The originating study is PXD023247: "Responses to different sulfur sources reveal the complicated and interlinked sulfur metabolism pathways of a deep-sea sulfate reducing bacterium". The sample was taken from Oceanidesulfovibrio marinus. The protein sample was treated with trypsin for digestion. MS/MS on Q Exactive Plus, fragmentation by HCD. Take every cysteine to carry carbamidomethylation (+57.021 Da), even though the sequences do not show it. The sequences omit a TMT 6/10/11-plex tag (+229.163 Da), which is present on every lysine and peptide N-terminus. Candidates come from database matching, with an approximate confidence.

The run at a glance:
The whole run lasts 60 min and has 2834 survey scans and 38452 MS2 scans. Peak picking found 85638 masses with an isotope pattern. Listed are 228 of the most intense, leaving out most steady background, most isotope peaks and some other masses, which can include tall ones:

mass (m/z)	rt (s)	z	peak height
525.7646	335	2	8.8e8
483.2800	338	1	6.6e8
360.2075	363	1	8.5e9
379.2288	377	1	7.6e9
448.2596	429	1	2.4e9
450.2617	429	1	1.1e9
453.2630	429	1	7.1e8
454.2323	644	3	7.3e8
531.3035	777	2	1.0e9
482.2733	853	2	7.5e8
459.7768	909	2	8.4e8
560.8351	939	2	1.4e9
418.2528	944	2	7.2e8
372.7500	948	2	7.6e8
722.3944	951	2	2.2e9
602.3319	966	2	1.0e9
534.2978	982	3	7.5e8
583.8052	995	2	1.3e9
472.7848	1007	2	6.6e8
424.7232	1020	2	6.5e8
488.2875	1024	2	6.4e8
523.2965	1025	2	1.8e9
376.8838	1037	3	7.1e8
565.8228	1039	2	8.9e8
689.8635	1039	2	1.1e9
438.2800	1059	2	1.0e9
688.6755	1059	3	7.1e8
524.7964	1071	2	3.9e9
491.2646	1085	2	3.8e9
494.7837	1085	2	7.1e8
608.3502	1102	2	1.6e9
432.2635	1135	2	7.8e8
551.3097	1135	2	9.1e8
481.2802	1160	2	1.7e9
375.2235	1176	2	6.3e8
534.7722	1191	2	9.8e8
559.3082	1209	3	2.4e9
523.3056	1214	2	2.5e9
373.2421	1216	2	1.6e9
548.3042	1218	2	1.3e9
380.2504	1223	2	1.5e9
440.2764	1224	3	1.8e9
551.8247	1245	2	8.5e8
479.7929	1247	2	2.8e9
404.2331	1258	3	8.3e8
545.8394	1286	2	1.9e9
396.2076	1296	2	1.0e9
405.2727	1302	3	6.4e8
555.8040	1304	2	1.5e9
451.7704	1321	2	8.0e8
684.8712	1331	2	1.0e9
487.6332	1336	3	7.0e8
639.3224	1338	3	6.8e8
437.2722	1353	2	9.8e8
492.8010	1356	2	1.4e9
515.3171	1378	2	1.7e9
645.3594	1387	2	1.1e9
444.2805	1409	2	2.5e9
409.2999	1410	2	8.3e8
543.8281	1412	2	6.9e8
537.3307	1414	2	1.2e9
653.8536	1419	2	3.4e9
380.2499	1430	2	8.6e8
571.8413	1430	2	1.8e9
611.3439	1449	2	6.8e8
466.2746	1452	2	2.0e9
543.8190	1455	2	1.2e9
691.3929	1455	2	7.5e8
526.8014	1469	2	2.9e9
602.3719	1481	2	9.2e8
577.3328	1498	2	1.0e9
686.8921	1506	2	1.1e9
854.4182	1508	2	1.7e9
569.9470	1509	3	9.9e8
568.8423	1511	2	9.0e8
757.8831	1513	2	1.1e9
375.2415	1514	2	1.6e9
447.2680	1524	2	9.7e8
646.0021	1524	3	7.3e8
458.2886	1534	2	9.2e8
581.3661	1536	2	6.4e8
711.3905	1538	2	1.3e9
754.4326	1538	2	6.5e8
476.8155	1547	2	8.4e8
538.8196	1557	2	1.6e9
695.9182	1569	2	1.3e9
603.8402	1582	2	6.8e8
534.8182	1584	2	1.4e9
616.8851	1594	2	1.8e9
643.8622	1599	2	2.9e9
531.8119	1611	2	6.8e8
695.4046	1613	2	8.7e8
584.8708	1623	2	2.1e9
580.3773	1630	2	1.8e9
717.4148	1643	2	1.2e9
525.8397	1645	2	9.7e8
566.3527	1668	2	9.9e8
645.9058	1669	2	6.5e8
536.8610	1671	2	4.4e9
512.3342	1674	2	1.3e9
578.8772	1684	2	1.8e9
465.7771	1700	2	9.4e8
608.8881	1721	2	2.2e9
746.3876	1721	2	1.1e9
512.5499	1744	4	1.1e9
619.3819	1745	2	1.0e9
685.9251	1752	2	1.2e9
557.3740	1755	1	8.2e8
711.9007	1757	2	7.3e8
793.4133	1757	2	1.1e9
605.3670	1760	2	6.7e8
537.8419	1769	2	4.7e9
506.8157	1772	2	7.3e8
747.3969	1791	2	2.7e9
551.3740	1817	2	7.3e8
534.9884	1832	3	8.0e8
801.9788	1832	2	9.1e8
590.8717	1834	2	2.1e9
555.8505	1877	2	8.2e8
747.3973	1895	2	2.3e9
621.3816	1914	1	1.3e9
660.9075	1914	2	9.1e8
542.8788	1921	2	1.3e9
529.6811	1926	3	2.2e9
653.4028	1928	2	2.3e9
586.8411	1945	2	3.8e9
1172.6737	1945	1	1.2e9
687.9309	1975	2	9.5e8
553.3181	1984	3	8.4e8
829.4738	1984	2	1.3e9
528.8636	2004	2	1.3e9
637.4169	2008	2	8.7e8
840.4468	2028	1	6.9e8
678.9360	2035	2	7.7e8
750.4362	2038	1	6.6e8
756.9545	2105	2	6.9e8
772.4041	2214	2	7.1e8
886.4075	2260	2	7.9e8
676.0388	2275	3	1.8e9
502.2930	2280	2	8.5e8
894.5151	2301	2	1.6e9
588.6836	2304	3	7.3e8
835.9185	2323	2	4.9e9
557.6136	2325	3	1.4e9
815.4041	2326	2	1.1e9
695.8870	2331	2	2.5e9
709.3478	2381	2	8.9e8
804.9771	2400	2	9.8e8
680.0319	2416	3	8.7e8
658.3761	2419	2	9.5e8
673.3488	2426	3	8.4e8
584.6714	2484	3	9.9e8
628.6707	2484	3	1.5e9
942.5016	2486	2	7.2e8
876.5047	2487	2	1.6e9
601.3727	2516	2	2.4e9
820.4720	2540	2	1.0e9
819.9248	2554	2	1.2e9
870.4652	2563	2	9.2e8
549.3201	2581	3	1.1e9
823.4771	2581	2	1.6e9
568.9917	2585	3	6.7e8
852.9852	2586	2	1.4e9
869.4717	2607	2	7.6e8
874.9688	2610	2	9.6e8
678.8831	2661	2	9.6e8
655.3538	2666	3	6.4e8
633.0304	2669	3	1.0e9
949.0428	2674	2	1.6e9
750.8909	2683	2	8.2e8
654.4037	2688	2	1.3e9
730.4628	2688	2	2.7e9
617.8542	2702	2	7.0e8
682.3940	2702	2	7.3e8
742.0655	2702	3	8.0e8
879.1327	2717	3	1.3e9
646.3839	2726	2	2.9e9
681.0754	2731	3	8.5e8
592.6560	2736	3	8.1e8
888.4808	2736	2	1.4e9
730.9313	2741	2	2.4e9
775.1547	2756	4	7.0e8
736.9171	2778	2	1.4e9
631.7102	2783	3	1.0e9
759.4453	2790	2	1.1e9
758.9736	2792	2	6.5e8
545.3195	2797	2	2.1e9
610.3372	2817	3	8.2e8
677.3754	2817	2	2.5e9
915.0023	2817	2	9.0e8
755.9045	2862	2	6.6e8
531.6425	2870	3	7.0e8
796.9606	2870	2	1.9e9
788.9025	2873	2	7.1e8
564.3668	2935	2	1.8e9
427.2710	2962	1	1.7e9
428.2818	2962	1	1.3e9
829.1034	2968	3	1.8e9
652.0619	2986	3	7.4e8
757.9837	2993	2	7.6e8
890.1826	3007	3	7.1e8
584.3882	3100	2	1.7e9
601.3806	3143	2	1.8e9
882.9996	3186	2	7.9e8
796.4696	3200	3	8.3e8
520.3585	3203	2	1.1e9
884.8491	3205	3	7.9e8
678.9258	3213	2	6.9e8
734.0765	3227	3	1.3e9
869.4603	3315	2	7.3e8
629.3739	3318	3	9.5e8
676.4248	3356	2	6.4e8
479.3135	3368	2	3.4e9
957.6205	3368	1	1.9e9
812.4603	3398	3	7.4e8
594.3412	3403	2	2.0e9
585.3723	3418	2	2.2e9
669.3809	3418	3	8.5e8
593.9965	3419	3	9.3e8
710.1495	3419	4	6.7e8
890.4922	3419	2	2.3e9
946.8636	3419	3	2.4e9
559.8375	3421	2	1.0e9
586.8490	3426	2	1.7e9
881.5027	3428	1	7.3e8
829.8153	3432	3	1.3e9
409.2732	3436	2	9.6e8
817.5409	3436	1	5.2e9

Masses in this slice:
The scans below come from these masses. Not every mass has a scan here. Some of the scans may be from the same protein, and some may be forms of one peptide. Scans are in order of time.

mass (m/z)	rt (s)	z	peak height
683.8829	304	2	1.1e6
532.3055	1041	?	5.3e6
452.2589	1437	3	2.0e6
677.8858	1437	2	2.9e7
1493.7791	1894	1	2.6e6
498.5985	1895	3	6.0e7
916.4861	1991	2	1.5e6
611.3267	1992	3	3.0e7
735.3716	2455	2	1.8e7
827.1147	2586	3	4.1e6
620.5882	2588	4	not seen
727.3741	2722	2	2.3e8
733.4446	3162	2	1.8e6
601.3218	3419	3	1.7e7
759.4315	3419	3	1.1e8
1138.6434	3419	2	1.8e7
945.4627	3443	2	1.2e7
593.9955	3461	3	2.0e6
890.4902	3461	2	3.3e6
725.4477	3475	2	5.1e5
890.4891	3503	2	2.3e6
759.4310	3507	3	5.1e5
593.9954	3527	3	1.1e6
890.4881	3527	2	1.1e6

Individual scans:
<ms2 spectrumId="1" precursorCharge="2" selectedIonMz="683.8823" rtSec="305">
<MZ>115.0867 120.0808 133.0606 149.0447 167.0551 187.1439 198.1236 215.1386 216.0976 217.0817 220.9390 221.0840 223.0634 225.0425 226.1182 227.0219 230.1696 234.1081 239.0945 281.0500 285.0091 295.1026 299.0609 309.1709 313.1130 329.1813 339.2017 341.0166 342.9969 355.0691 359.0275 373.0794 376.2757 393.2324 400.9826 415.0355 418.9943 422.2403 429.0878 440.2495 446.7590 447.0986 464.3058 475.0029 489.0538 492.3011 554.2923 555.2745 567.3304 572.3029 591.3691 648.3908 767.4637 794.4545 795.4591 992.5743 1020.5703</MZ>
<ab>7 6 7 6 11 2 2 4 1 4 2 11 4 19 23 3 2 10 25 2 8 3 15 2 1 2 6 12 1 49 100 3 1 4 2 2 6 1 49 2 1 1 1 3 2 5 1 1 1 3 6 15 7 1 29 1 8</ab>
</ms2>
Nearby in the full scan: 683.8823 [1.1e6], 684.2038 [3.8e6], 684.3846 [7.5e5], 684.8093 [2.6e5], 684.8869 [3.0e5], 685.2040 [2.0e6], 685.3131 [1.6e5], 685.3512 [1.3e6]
Ions assigned:
y1	133.0606
y2	234.1081
y5	572.3029
b1	393.2324
b2	492.3011
b3	591.3691
b4	648.3908
b5	795.4591
b7	1020.5703
y2-18	216.0976
y2-17	217.0817
y3-18	329.1813
y5-18	554.2923
y5-17	555.2745
a2	464.3058
a5	767.4637
a7	992.5743
internal-PQL	339.2017
internal-PQLT	440.2495
Imm-F	120.0808
tag ion	230.1696
Top candidate: YVVGFPQLTN (almost certain, 99%)
From: Outer membrane homotrimeric porin (DQK91_00960, A0A6P1ZL49)

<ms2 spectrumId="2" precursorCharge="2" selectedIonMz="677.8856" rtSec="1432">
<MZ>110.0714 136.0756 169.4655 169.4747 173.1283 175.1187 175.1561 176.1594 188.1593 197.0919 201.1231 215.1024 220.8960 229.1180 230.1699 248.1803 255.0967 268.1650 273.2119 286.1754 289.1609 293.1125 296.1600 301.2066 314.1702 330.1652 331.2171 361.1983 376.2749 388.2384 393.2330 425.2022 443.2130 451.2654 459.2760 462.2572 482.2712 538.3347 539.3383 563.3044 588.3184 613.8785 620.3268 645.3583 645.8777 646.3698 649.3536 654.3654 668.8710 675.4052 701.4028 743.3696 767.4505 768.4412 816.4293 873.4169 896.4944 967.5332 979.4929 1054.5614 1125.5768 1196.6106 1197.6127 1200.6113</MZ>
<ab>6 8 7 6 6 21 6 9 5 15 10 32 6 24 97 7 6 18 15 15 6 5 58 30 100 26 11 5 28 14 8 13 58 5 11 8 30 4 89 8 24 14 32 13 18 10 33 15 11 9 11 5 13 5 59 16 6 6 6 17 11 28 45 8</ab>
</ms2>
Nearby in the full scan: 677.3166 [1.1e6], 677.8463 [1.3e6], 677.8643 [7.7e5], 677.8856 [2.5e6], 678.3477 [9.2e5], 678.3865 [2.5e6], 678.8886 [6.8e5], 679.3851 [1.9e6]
Ions assigned:
y1	376.2749
y2	539.3383
y3	654.3654
y4	767.4505
y5	896.4944
y6	967.5332
y7	1054.5614
b1	301.2066
b2	388.2384
b3	459.2760
b4	588.3184
b5	701.4028
b6	816.4293
b7	979.4929
a1	273.2119
internal-AEI-18	296.1600
internal-AEI	314.1702
Imm-Y	136.0756
tag ion	230.1699
Top candidate: ASAEIDYK (almost certain, 99%)
From: Outer membrane homotrimeric porin (DQK91_00960, A0A6P1ZL49)

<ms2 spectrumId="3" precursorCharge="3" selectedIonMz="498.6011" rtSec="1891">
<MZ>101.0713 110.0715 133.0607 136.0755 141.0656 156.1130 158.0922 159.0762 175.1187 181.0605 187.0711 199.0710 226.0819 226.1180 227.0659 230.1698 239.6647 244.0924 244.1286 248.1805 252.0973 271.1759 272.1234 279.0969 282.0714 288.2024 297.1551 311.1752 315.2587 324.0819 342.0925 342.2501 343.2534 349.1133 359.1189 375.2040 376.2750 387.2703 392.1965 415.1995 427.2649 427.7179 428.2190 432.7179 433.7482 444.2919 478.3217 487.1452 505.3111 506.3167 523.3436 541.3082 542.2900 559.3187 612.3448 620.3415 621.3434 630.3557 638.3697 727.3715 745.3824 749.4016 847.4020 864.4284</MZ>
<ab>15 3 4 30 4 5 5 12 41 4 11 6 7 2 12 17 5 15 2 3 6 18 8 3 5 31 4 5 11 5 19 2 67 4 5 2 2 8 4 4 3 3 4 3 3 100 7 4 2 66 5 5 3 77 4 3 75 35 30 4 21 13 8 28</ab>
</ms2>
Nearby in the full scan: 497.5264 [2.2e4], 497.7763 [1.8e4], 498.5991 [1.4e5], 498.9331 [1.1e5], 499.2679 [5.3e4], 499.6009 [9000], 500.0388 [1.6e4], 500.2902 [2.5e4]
Ions assigned:
y1	175.1187
y2	288.2024
y3	387.2703
y4	444.2919
y5	559.3187
y6	630.3557
y7	745.3824
b1	343.2534
b2	506.3167
b3	621.3434
b4	749.4016
b5	864.4284
y1-17	158.0922
y2-17	271.1759
y4-17	427.2649
y5-17	542.2900
y7-18	727.3715
y8-18^2	428.2190
b5-17	847.4020
a1	315.2587
a2	478.3217
internal-DA-28	159.0762
internal-DA	187.0711
internal-DQ	244.0924
internal-N[+0.9840]GV	272.1234
internal-YD	279.0969
internal-DQD	359.1189
Imm-Q	101.0713
Imm-Y	136.0755
tag ion	230.1698
Top candidate: LYDQDAN[+0.9840]GVLR (almost certain, 99%)
From: Outer membrane homotrimeric porin (DQK91_00960, A0A6P1ZL49)

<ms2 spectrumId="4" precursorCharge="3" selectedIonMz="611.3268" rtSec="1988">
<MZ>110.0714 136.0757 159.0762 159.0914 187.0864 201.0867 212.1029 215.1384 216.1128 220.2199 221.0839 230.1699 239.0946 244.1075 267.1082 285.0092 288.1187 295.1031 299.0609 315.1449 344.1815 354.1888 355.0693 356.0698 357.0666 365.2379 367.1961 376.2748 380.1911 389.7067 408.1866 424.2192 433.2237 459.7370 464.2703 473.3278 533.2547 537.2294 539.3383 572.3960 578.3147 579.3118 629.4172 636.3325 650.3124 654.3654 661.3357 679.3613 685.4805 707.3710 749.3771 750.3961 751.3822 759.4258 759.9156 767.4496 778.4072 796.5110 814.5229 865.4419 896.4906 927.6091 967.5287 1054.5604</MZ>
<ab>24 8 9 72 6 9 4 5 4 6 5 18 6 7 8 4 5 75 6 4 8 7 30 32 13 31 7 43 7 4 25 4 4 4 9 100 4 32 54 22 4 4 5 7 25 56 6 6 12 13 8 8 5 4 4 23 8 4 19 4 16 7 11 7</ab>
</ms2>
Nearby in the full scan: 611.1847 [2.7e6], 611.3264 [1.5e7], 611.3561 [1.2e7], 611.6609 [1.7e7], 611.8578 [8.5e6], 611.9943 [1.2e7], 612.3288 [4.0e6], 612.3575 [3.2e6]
Compared with scan 2, the neutral mass is about 477.20 Da heavier. Shared peaks include scan 2's y1, y2, y3, y4, y5, y6 and y7. Shifted by that mass: that scan's b1 to 778.4072 (b5 here), b2 to 865.4419 (b6 here).
Ions assigned:
y1	376.2748
y2	539.3383
y3	654.3654
y4	767.4496
y5	896.4906
y6	967.5287
y7	1054.5604
b4	707.3710
b5	778.4072
b6	865.4419
internal-SAE	288.1187
Imm-Y	136.0757
Imm-W	159.0914
tag ion	230.1699
Top candidate: AGWYASAEIDYK (almost certain, 99%)
From: Outer membrane homotrimeric porin (DQK91_00960, A0A6P1ZL49)

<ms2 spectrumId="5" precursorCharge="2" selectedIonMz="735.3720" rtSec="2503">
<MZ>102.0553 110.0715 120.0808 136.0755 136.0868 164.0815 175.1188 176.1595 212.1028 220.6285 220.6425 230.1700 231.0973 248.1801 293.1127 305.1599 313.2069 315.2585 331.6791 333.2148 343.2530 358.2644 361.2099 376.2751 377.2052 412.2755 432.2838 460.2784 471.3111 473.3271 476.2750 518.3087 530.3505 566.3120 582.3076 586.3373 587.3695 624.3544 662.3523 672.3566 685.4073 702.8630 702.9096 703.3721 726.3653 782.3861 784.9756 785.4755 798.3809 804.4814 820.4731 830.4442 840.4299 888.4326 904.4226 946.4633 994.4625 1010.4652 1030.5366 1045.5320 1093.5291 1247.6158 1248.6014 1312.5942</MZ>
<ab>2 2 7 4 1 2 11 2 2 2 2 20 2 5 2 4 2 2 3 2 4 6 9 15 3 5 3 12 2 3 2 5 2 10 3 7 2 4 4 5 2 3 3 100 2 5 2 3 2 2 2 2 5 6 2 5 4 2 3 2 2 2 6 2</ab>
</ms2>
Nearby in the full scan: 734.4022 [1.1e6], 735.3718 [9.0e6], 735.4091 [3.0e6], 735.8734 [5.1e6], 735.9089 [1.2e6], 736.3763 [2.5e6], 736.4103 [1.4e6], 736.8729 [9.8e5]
Ions assigned:
y1	175.1188
y4	582.3076
y6	798.3809
y8	1010.4652
b1	361.2099
b2	460.2784
b4	672.3566
b6	888.4326
y2-17	305.1599
y4-64	518.3087
y8-64	946.4633
y9-64	1045.5320
a1	333.2148
a2	432.2838
parent-64^2	703.3721
parent-18^2	726.3653
Imm-F	120.0808
tag ion	230.1700
Top candidate: MVPDTDLM[+15.9949]FR (about even, 55%) / M[+15.9949]VPDTDLMFR (less likely, 10%)
These differ only in where the modification sits.
From: Outer membrane homotrimeric porin (DQK91_00960, A0A6P1ZL49), if the peptide is right

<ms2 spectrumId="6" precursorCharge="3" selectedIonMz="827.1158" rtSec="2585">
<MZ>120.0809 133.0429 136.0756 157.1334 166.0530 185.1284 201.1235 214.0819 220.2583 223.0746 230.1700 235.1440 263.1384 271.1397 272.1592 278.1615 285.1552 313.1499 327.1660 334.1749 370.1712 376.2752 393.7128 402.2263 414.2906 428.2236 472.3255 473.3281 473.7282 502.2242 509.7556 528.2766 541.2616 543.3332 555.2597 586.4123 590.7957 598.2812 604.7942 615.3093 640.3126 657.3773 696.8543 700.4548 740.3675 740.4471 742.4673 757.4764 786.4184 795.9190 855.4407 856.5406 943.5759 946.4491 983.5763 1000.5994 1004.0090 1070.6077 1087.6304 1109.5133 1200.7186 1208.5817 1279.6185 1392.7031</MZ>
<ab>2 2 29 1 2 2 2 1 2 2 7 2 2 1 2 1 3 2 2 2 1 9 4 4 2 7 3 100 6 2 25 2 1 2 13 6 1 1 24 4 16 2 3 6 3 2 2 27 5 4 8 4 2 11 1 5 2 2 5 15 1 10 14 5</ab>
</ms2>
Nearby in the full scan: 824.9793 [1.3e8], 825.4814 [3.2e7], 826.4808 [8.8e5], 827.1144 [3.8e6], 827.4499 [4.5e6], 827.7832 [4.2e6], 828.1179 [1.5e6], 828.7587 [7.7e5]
Ions assigned:
y1	376.2752
y2	473.3281
y3	586.4123
y4	700.4548
y5	757.4764
y6	856.5406
y7	943.5759
y8	1000.5994
y9	1087.6304
y10	1200.7186
b2	414.2906
b3	543.3332
b4	657.3773
b5	786.4184
b6	946.4491
b7	1109.5133
b8	1208.5817
b9	1279.6185
b10	1392.7031
y5-17	740.4471
y8-17	983.5763
y9-17	1070.6077
internal-AI-28	157.1334
internal-AI	185.1284
internal-IS	201.1235
internal-YV-28	235.1440
internal-YV	263.1384
internal-VGN	271.1397
internal-AIS	272.1592
internal-GNI	285.1552
internal-YVA	334.1749
Imm-C(cam)	133.0429
Imm-Y	136.0756
tag ion	230.1700
Top candidate: AIENECYVAISGSVGNIPK (almost certain, 99%)
From: GNAT family N-acetyltransferase (E8L03_20065, A0ABX6NKE5)

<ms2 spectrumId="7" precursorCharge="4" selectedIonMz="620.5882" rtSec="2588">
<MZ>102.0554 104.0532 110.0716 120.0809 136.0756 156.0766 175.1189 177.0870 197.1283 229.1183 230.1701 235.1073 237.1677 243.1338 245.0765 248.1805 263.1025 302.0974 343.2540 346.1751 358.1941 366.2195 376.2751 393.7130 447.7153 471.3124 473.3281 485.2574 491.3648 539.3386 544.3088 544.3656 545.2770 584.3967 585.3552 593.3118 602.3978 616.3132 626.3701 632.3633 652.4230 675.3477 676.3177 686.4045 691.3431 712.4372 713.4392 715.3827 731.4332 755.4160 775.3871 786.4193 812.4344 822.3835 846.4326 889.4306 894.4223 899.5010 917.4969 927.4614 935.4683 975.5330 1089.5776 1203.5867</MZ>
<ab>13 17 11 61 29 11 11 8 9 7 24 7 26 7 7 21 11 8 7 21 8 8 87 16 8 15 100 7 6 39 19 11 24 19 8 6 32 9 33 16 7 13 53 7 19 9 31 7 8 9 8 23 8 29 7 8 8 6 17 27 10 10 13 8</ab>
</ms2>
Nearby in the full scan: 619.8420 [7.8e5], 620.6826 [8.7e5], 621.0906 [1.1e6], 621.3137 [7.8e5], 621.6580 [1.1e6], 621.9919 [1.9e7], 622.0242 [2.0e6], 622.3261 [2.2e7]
The same neutral mass as scan 6, in a different charge state and at about the same time. Recurring here: that scan's b5, y1 and y2.
Ions assigned:
y1	376.2751
y2	473.3281
y2^2	237.1677
b5	786.4193
Imm-E	102.0554
Imm-Y	136.0756
tag ion	230.1701
Top candidate: AIENECYVAISGSVGNIPK (about even, 60%)
From: GNAT family N-acetyltransferase (E8L03_20065, A0ABX6NKE5), if the peptide is right
Likely interfering peptide: NLQTCLDELAPK (3+, m/z 620.68): y3 544.3656, b3 585.3552, b4 686.4045, b5 846.4326, b8 1203.5867

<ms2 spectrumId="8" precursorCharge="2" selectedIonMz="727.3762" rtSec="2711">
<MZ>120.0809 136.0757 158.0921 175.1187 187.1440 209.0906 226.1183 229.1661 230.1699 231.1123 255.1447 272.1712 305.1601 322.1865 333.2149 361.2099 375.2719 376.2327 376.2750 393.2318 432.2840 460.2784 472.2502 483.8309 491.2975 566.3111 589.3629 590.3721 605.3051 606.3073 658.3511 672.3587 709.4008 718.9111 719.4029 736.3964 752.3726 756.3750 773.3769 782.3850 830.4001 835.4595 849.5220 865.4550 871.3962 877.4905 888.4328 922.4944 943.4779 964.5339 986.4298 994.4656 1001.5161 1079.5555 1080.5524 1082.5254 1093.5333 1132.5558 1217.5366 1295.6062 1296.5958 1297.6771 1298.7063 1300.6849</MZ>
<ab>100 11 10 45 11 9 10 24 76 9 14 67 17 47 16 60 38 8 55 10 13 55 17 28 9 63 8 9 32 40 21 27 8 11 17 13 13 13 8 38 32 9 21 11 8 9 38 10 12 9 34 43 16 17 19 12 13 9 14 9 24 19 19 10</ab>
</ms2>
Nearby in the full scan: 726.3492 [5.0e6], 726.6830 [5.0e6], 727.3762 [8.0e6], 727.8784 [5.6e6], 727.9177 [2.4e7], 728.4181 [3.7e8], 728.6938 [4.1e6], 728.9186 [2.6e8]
Ions assigned:
y1	175.1187
y2	322.1865
y4	566.3111
y6	782.3850
y8	994.4656
y9	1093.5333
b1	361.2099
b2	460.2784
b4	672.3587
b6	888.4328
b7	1001.5161
b8	1132.5558
y1-17	158.0921
y2-17	305.1601
a1	333.2149
a2	432.2840
Imm-F	120.0809
tag ion	230.1699
Top candidate: MVPDTDLMFR (almost certain, 99%)
From: Outer membrane homotrimeric porin (DQK91_00960, A0A6P1ZL49)

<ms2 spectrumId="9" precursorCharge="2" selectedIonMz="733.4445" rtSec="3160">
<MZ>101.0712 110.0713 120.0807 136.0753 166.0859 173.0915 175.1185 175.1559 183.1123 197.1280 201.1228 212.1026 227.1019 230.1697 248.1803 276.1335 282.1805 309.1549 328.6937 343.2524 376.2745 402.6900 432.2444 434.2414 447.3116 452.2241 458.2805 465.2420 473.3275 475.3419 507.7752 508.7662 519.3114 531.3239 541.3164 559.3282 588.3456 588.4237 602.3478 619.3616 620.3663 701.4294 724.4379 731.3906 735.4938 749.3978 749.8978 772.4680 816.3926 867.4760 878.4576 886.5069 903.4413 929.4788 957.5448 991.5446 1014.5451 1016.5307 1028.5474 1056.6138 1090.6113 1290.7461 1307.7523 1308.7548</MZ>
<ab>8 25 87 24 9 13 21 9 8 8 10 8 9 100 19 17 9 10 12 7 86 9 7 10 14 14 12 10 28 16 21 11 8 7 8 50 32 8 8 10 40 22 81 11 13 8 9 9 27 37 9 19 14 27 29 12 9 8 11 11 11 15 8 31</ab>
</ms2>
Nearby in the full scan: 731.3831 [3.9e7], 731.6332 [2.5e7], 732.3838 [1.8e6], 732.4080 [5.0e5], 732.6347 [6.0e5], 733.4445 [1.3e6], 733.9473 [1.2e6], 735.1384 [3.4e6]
Ions assigned:
y1	376.2745
y2	475.3419
y3	588.4237
y4	735.4938
b1	432.2444
b3	602.3478
b4	731.3906
b5	878.4576
b6	991.5446
b7	1090.6113
parent-18^2	724.4379
Imm-F	120.0807
tag ion	230.1697
Top candidate: W[+15.9949]GLEFLVK (highly likely, 90%)
From: Outer membrane homotrimeric porin (DQK91_00960, A0A6P1ZL49)

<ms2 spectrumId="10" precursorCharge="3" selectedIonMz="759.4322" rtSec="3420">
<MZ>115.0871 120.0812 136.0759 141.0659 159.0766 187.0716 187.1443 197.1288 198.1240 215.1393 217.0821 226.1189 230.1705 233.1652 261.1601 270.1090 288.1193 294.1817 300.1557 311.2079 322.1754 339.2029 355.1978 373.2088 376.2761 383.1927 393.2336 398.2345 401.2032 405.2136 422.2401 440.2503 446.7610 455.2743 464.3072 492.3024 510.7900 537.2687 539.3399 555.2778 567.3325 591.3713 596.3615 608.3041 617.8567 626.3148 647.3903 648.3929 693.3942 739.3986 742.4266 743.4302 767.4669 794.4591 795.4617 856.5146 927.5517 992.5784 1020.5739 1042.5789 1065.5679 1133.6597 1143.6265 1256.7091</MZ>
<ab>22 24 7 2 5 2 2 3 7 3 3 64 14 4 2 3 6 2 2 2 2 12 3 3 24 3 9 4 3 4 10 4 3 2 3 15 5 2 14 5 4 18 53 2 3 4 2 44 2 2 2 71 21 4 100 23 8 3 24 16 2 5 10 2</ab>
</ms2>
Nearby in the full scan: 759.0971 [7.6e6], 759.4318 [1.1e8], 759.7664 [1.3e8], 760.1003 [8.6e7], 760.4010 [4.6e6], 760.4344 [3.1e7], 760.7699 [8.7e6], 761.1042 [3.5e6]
Relative to scan 1, this peptide measures about 909.52 Da heavier. The peaks in common include scan 1's b1, b2, b3, b4, b5 and b7. Shifted by that mass: that scan's y1 to 1042.5789 (y7 here), y2 to 1143.6265 (y8 here).
Ions assigned:
y1	376.2761
y2	539.3399
y3	596.3615
y4	743.4302
y5	856.5146
y6	927.5517
y7	1042.5789
y8	1143.6265
y9	1256.7091
b1	393.2336
b2	492.3024
b3	591.3713
b4	648.3929
b5	795.4617
b7	1020.5739
b8	1133.6597
a2	464.3072
a5	767.4669
a7	992.5784
internal-N[+0.9840]A-28	159.0766
internal-N[+0.9840]A	187.0716
internal-LT-28	187.1443
internal-LT-18	197.1288
internal-PQ-28	198.1240
internal-LT	215.1393
internal-TN[+0.9840]	217.0821
internal-PQ	226.1189
internal-IF-28	233.1652
internal-IF	261.1601
internal-TN[+0.9840]A-18	270.1090
internal-TN[+0.9840]A	288.1193
internal-N[+0.9840]AI	300.1557
internal-PQL	339.2029
internal-LTN[+0.9840]A	401.2032
internal-PQLT	440.2503
internal-PQLTN[+0.9840]	555.2778
internal-PQLTN[+0.9840]A	626.3148
Imm-F	120.0812
Imm-Y	136.0759
tag ion	230.1705
Top candidate: YVVGFPQLTN[+0.9840]AIFGYK (almost certain, 99%)
From: Outer membrane homotrimeric porin (DQK91_00960, A0A6P1ZL49)

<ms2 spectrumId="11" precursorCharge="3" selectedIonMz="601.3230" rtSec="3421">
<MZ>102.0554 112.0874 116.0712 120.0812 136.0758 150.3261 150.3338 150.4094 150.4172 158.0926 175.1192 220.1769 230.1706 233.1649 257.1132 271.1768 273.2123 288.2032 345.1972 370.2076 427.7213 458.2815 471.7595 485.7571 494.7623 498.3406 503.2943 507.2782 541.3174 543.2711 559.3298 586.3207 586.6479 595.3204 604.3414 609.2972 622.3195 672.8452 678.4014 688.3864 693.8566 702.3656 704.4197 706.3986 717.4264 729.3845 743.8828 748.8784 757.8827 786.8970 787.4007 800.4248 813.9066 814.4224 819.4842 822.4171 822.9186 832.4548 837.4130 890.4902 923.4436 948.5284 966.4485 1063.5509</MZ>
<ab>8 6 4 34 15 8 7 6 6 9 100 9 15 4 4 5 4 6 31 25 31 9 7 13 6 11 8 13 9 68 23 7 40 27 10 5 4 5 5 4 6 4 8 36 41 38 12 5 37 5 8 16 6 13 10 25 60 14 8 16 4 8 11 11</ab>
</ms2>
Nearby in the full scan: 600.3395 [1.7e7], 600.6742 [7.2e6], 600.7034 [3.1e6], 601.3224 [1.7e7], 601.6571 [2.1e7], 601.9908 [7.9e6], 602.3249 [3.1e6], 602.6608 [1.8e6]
Ions assigned:
y1	175.1192
y2	288.2032
y4	503.2943
y5	604.3414
y6	717.4264
y7^2	427.7213
y10^2	622.3195
y11^2	672.8452
y12^2	729.3845
b1	345.1972
b2	458.2815
b3	559.3298
b4	706.3986
b5	819.4842
b6	948.5284
y1-17	158.0926
y2-17	271.1768
y7-17	837.4130
y8-17	966.4485
b3-18	541.3174
b4-18	688.3864
a4	678.4014
parent-18^3	595.3204
Imm-E	102.0554
Imm-R-17	112.0874
Imm-F	120.0812
tag ion	230.1706
Top candidate: DLTFIEDLTSQIR, carrying a sodium ion in place of a proton (+21.982 Da) at an undetermined site (highly likely, 90%)
From: Outer membrane homotrimeric porin (DQK91_00960, A0A6P1ZL49)

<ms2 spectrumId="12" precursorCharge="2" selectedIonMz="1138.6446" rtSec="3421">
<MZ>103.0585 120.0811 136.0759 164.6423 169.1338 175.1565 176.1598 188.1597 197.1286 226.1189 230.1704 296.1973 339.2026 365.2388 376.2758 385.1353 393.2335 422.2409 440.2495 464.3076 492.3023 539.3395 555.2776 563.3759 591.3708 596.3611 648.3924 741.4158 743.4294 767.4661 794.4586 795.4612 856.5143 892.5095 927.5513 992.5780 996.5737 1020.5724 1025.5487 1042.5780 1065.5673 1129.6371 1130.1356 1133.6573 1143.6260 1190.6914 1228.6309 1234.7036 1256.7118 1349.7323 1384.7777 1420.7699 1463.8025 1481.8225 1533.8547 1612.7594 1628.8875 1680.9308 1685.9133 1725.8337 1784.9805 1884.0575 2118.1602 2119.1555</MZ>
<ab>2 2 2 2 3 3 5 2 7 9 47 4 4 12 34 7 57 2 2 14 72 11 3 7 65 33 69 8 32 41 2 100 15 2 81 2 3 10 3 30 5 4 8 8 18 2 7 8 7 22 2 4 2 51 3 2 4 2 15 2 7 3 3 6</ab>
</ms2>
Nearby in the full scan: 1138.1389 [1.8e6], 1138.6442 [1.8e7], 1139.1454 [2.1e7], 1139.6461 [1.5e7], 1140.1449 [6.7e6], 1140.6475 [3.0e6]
The same neutral mass as scan 10, at another charge and at about the same time. Shared peaks include that scan's y2, y3, y4, y5, y6, y7, y8 and y9.
Ions assigned:
y1	376.2758
y2	539.3395
y3	596.3611
y4	743.4294
y5	856.5143
y6	927.5513
y7	1042.5780
y8	1143.6260
y9	1256.7118
y10	1384.7777
y11	1481.8225
y11^2	741.4158
y12	1628.8875
y13	1685.9133
y14	1784.9805
y15	1884.0575
b1	393.2335
b2	492.3023
b3	591.3708
b4	648.3924
b5	795.4612
b6	892.5095
b7	1020.5724
b8	1133.6573
b9	1234.7036
b10	1349.7323
b11	1420.7699
b12	1533.8547
b13	1680.9308
y7-17	1025.5487
y11-18	1463.8025
a1	365.2388
a2	464.3076
a3	563.3759
a5	767.4661
a7	992.5780
parent-18^2	1129.6371
parent-17^2	1130.1356
internal-PQ	226.1189
internal-PQL	339.2026
internal-PQLT	440.2495
internal-PQLTN[+0.9840]	555.2776
Imm-F	120.0811
Imm-Y	136.0759
tag ion	230.1704
Top candidate: YVVGFPQLTN[+0.9840]AIFGYK (almost certain, 99%)
From: Outer membrane homotrimeric porin (DQK91_00960, A0A6P1ZL49)

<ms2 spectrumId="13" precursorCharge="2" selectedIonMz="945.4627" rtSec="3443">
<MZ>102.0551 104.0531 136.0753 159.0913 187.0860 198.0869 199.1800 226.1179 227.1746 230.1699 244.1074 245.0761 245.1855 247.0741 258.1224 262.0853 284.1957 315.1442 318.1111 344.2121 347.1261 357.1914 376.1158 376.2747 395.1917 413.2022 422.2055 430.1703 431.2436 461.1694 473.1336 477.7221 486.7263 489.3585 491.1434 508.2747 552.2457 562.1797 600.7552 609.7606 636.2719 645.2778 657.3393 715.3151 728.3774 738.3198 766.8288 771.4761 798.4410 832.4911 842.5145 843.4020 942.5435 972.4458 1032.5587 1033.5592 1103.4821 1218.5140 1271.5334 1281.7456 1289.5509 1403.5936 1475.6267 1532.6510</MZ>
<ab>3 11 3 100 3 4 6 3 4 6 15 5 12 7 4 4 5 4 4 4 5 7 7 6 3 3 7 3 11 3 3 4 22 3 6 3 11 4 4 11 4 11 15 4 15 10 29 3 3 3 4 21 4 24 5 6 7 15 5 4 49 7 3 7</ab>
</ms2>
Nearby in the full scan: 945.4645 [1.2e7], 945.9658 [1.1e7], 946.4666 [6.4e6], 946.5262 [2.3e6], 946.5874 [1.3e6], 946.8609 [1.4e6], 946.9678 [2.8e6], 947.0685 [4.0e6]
Ions assigned:
y2	245.1855
b1	344.2121
b2	431.2436
b4	657.3393
b5	728.3774
b6	843.4020
b7	972.4458
b8	1103.4821
b9	1218.5140
b10	1289.5509
b11	1475.6267
b12	1532.6510
y2-18	227.1746
b10-18	1271.5334
internal-WG	244.1074
internal-DE	245.0761
internal-MD	247.0741
internal-AW	258.1224
internal-GLI	284.1957
internal-AWG	315.1442
internal-MDA	318.1111
internal-WGL	357.1914
internal-DEM	376.1158
internal-DAWG	430.1703
internal-DEMD	491.1434
Imm-E	102.0551
Imm-M	104.0531
Imm-W	159.0913
tag ion	230.1699
Top candidate: NSPEADEMDAWGLIL (almost certain, 99%)
From: Outer membrane homotrimeric porin (DQK91_00960, A0A6P1ZL49)

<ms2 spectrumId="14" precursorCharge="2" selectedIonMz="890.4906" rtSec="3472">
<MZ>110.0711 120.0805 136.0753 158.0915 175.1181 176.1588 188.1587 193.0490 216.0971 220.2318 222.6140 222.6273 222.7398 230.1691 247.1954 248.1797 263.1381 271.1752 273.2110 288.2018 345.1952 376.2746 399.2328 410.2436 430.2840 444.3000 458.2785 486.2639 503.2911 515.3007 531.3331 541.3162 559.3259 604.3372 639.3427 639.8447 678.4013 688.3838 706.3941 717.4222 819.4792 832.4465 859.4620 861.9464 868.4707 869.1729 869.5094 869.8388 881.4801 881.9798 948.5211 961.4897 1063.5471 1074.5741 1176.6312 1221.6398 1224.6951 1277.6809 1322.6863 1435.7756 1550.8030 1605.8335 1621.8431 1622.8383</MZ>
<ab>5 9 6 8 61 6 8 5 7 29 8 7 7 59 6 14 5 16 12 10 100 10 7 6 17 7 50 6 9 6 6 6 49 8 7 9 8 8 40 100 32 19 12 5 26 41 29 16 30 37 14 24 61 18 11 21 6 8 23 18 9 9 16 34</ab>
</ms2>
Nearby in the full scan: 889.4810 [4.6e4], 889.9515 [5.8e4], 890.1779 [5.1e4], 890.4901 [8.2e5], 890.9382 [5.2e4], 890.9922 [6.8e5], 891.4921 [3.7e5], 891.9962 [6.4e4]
Compared with scan 11, this peptide measures about 21.98 Da lighter. The peaks in common include that scan's b4, b5, b6, y1, y2, y4, y5 and y6.
Ions assigned:
y1	175.1181
y2	288.2018
y4	503.2911
y5	604.3372
y6	717.4222
y7	832.4465
y8	961.4897
y9	1074.5741
y10	1221.6398
y11	1322.6863
y12	1435.7756
b1	345.1952
b2	458.2785
b3	559.3259
b4	706.3941
b5	819.4792
b6	948.5211
b7	1063.5471
b8	1176.6312
b9	1277.6809
y1-17	158.0915
y2-17	271.1752
y3-17	399.2328
y4-17	486.2639
b3-18	541.3162
b4-18	688.3838
a2	430.2840
a3	531.3331
a4	678.4013
parent-18^2	881.4801
internal-SQ	216.0971
Imm-F	120.0805
tag ion	230.1691
parent-18^2 M+1	881.9798
Top candidate: DLTFIEDLTSQIR (almost certain, 99%)
From: Outer membrane homotrimeric porin (DQK91_00960, A0A6P1ZL49)

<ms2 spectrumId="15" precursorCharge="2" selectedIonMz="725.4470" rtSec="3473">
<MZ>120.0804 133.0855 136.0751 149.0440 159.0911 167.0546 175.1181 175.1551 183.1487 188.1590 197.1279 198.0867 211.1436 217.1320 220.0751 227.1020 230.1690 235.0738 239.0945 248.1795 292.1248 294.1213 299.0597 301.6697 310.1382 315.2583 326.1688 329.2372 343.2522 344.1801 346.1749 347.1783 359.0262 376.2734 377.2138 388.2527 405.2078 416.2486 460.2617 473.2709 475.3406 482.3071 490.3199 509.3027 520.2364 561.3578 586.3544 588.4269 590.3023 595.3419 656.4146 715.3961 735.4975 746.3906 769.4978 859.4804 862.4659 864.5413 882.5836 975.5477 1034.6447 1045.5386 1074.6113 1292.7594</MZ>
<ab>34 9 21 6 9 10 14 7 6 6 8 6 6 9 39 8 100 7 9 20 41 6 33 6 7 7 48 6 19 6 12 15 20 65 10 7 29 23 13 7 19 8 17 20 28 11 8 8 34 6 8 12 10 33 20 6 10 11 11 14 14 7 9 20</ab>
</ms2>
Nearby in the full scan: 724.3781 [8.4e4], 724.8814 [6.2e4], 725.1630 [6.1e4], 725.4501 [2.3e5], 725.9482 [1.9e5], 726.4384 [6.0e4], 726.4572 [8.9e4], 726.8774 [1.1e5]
Against scan 9, the neutral mass is about 15.99 Da lighter. Shared peaks include that scan's y1, y2, y3 and y4. Shifted by that mass: that scan's b1 to 416.2486, b3 to 586.3544, b4 to 715.3961, b5 to 862.4659, b6 to 975.5477.
Ions assigned:
y1	376.2734
y2	475.3406
y3	588.4269
y4	735.4975
y5	864.5413
y7	1034.6447
b1	416.2486
b2	473.2709
b3	586.3544
b4	715.3961
b5	862.4659
b6	975.5477
b7	1074.6113
a1	388.2527
Imm-F	120.0804
Imm-W	159.0911
tag ion	230.1690
Top candidate: WGLEFLVK (almost certain, 99%)
From: Outer membrane homotrimeric porin (DQK91_00960, A0A6P1ZL49)

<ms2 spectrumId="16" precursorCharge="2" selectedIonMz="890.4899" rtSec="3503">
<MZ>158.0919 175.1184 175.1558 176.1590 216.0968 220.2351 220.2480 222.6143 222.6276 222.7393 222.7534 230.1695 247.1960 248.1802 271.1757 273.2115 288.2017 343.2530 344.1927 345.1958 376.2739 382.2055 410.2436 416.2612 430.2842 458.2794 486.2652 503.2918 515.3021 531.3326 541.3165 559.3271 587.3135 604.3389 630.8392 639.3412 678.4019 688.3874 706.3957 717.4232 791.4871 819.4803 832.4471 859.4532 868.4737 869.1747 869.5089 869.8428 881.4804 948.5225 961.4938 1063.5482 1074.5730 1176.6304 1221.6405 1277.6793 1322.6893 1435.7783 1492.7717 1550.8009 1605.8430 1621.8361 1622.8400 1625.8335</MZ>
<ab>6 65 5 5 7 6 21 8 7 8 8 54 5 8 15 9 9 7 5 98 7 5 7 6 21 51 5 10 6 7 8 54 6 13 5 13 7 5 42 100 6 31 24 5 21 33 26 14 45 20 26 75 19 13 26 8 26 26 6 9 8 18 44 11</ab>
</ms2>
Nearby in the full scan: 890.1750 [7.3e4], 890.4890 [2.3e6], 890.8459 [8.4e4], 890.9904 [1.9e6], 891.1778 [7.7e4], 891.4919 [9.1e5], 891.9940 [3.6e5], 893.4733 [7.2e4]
The same precursor as scan 14. The peaks in common include scan 14's y5, y6, y7, y8, y9, y10, y11 and y12.
Ions assigned:
y1	175.1184
y2	288.2017
y3	416.2612
y4	503.2918
y5	604.3389
y6	717.4232
y7	832.4471
y8	961.4938
y9	1074.5730
y10	1221.6405
y11	1322.6893
y12	1435.7783
b1	345.1958
b2	458.2794
b3	559.3271
b4	706.3957
b5	819.4803
b6	948.5225
b7	1063.5482
b8	1176.6304
b9	1277.6793
b11	1492.7717
b12	1605.8430
y1-17	158.0919
y2-17	271.1757
y4-17	486.2652
y5-17	587.3135
b3-18	541.3165
b4-18	688.3874
a2	430.2842
a3	531.3326
a4	678.4019
a5	791.4871
parent-18^2	881.4804
internal-SQ	216.0968
tag ion	230.1695
Top candidate: DLTFIEDLTSQIR (almost certain, 99%)
From: Outer membrane homotrimeric porin (DQK91_00960, A0A6P1ZL49)

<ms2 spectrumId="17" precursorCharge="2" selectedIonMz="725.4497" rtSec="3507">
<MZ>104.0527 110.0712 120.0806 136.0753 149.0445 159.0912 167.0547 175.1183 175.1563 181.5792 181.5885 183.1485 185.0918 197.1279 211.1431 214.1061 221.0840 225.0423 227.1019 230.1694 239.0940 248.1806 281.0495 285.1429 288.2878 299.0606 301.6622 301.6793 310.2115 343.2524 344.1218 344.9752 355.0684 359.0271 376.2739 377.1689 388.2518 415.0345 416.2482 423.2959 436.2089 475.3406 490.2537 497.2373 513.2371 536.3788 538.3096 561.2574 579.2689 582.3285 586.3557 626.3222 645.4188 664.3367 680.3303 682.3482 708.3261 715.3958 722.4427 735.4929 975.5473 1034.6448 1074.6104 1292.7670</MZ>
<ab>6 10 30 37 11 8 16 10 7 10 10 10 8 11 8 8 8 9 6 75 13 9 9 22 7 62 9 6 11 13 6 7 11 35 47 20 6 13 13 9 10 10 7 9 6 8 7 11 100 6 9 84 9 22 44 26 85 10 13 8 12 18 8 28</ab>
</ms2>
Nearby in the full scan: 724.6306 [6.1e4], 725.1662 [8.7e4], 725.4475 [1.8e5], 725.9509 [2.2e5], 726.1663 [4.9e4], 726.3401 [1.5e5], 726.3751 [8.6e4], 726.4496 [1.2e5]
Same precursor as scan 15. Shared peaks include scan 15's b3, b4, b6, b7, y1, y2, y4 and y7.
Ions assigned:
y1	376.2739
y2	475.3406
y4	735.4929
y7	1034.6448
b1	416.2482
b3	586.3557
b4	715.3958
b6	975.5473
b7	1074.6104
a1	388.2518
Imm-F	120.0806
Imm-W	159.0912
tag ion	230.1694
Top candidate: WGLEFLVK (almost certain, 99%)
From: Outer membrane homotrimeric porin (DQK91_00960, A0A6P1ZL49)

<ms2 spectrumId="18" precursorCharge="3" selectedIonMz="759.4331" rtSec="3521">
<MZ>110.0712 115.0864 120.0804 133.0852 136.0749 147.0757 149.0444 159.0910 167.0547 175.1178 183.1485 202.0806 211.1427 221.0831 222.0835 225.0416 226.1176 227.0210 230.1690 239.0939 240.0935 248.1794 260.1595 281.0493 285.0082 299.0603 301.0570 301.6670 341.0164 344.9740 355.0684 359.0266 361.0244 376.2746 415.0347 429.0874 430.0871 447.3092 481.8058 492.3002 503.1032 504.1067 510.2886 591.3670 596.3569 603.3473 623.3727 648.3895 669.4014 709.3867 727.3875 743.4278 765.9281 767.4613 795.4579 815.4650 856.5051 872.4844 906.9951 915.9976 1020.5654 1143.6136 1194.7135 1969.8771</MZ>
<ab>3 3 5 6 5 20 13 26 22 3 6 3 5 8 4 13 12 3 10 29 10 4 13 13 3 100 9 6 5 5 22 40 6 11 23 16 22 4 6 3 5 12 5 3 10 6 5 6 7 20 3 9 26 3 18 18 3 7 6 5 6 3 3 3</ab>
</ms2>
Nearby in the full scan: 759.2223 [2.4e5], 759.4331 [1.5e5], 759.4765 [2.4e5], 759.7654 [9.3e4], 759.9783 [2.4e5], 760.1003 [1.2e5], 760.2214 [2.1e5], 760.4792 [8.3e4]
Same precursor as scan 10, but 2 min later. The peaks in common include scan 10's b4, b5, b7, y1, y3, y4, y5 and y8.
Ions assigned:
y1	376.2746
y3	596.3569
y4	743.4278
y5	856.5051
y8	1143.6136
b2	492.3002
b3	591.3670
b4	648.3895
b5	795.4579
b7	1020.5654
a5	767.4613
Imm-F	120.0804
Imm-Y	136.0749
tag ion	230.1690
Top candidate: YVVGFPQLTN[+0.9840]AIFGYK (more likely than not, 75%) / YVVGFPQLTNAIFGYK via the M+1 peak (less likely, 10%)
The extra dalton could be deamidation or an isotope peak.
From: Outer membrane homotrimeric porin (DQK91_00960, A0A6P1ZL49)

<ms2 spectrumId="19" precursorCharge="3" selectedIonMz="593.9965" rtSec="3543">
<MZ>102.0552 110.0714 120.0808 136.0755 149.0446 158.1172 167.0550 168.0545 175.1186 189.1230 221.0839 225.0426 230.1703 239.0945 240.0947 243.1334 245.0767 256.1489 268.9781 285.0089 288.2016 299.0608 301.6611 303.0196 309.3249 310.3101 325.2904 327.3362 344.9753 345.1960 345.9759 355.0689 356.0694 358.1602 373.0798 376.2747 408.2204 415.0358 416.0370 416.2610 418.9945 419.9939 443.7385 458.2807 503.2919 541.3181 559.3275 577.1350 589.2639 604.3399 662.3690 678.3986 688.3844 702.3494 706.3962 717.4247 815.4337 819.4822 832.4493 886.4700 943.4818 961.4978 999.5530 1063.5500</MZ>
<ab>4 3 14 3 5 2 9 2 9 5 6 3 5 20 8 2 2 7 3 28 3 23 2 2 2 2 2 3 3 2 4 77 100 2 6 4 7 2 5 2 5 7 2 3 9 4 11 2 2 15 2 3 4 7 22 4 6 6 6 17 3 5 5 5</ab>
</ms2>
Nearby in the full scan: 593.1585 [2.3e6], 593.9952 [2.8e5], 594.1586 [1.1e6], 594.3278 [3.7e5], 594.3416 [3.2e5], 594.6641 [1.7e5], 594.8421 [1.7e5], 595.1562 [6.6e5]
Same neutral mass as scan 14, in a different charge state. Shared peaks include scan 14's b7, y1, y2, y4, y5, y6, y7 and y8.
Ions assigned:
y1	175.1186
y2	288.2016
y3	416.2610
y4	503.2919
y5	604.3399
y6	717.4247
y7	832.4493
y8	961.4978
b1	345.1960
b2	458.2807
b3	559.3275
b4	706.3962
b5	819.4822
b7	1063.5500
y7-17^2	408.2204
y8-18	943.4818
b3-18	541.3181
b4-18	688.3844
a4	678.3986
internal-IED	358.1602
Imm-E	102.0552
Imm-F	120.0808
tag ion	230.1703
Top candidate: DLTFIEDLTSQIR (almost certain, 99%)
From: Outer membrane homotrimeric porin (DQK91_00960, A0A6P1ZL49)

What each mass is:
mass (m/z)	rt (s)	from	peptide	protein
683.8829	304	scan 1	YVVGFPQLTN	Outer membrane homotrimeric porin (A0A6P1ZL49)
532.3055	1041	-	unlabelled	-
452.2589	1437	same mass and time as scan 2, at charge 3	ASAEIDYK	Outer membrane homotrimeric porin (A0A6P1ZL49)
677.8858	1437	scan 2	ASAEIDYK	Outer membrane homotrimeric porin (A0A6P1ZL49)
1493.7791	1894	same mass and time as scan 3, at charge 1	LYDQDAN[+0.9840]GVLR	Outer membrane homotrimeric porin (A0A6P1ZL49)
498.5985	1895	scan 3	LYDQDAN[+0.9840]GVLR	Outer membrane homotrimeric porin (A0A6P1ZL49)
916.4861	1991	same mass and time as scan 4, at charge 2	AGWYASAEIDYK	Outer membrane homotrimeric porin (A0A6P1ZL49)
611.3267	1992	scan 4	AGWYASAEIDYK	Outer membrane homotrimeric porin (A0A6P1ZL49)
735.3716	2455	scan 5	MVPDTDLM[+15.9949]FR (uncertain)	Outer membrane homotrimeric porin (A0A6P1ZL49), if the peptide is right
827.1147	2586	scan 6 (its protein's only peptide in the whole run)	AIENECYVAISGSVGNIPK	GNAT family N-acetyltransferase (A0ABX6NKE5) (rests on one peptide)
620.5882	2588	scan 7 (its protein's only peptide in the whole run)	AIENECYVAISGSVGNIPK (uncertain)	GNAT family N-acetyltransferase (A0ABX6NKE5), if the peptide is right (rests on one peptide)
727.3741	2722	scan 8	MVPDTDLMFR	Outer membrane homotrimeric porin (A0A6P1ZL49)
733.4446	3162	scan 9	W[+15.9949]GLEFLVK	Outer membrane homotrimeric porin (A0A6P1ZL49)
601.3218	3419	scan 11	DLTFIEDLTSQIR plus a sodium ion in place of a proton (+21.982 Da), site not determined	Outer membrane homotrimeric porin (A0A6P1ZL49)
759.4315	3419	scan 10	YVVGFPQLTN[+0.9840]AIFGYK	Outer membrane homotrimeric porin (A0A6P1ZL49)
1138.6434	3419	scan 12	YVVGFPQLTN[+0.9840]AIFGYK	Outer membrane homotrimeric porin (A0A6P1ZL49)
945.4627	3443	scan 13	NSPEADEMDAWGLIL	Outer membrane homotrimeric porin (A0A6P1ZL49)
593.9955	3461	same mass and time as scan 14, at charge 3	DLTFIEDLTSQIR	Outer membrane homotrimeric porin (A0A6P1ZL49)
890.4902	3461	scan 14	DLTFIEDLTSQIR	Outer membrane homotrimeric porin (A0A6P1ZL49)
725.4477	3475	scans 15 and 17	WGLEFLVK	Outer membrane homotrimeric porin (A0A6P1ZL49)
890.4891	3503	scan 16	DLTFIEDLTSQIR	Outer membrane homotrimeric porin (A0A6P1ZL49)
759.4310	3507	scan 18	YVVGFPQLTN[+0.9840]AIFGYK (uncertain)	Outer membrane homotrimeric porin (A0A6P1ZL49)
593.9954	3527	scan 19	DLTFIEDLTSQIR	Outer membrane homotrimeric porin (A0A6P1ZL49)
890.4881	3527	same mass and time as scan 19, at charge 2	DLTFIEDLTSQIR	Outer membrane homotrimeric porin (A0A6P1ZL49)

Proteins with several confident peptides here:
- Scans 1, 2, 3, 4, 8, 9, 10, 11, 12, 13, 14, 15, 16, 17, 18 and 19: 9 peptides of Outer membrane homotrimeric porin (DQK91_00960, A0A6P1ZL49). These scans cover residues 119-128, 172-182, 184-198, 316-327, 389-409 and 423-438 of its 534 residues. Scan 5 may belong here too.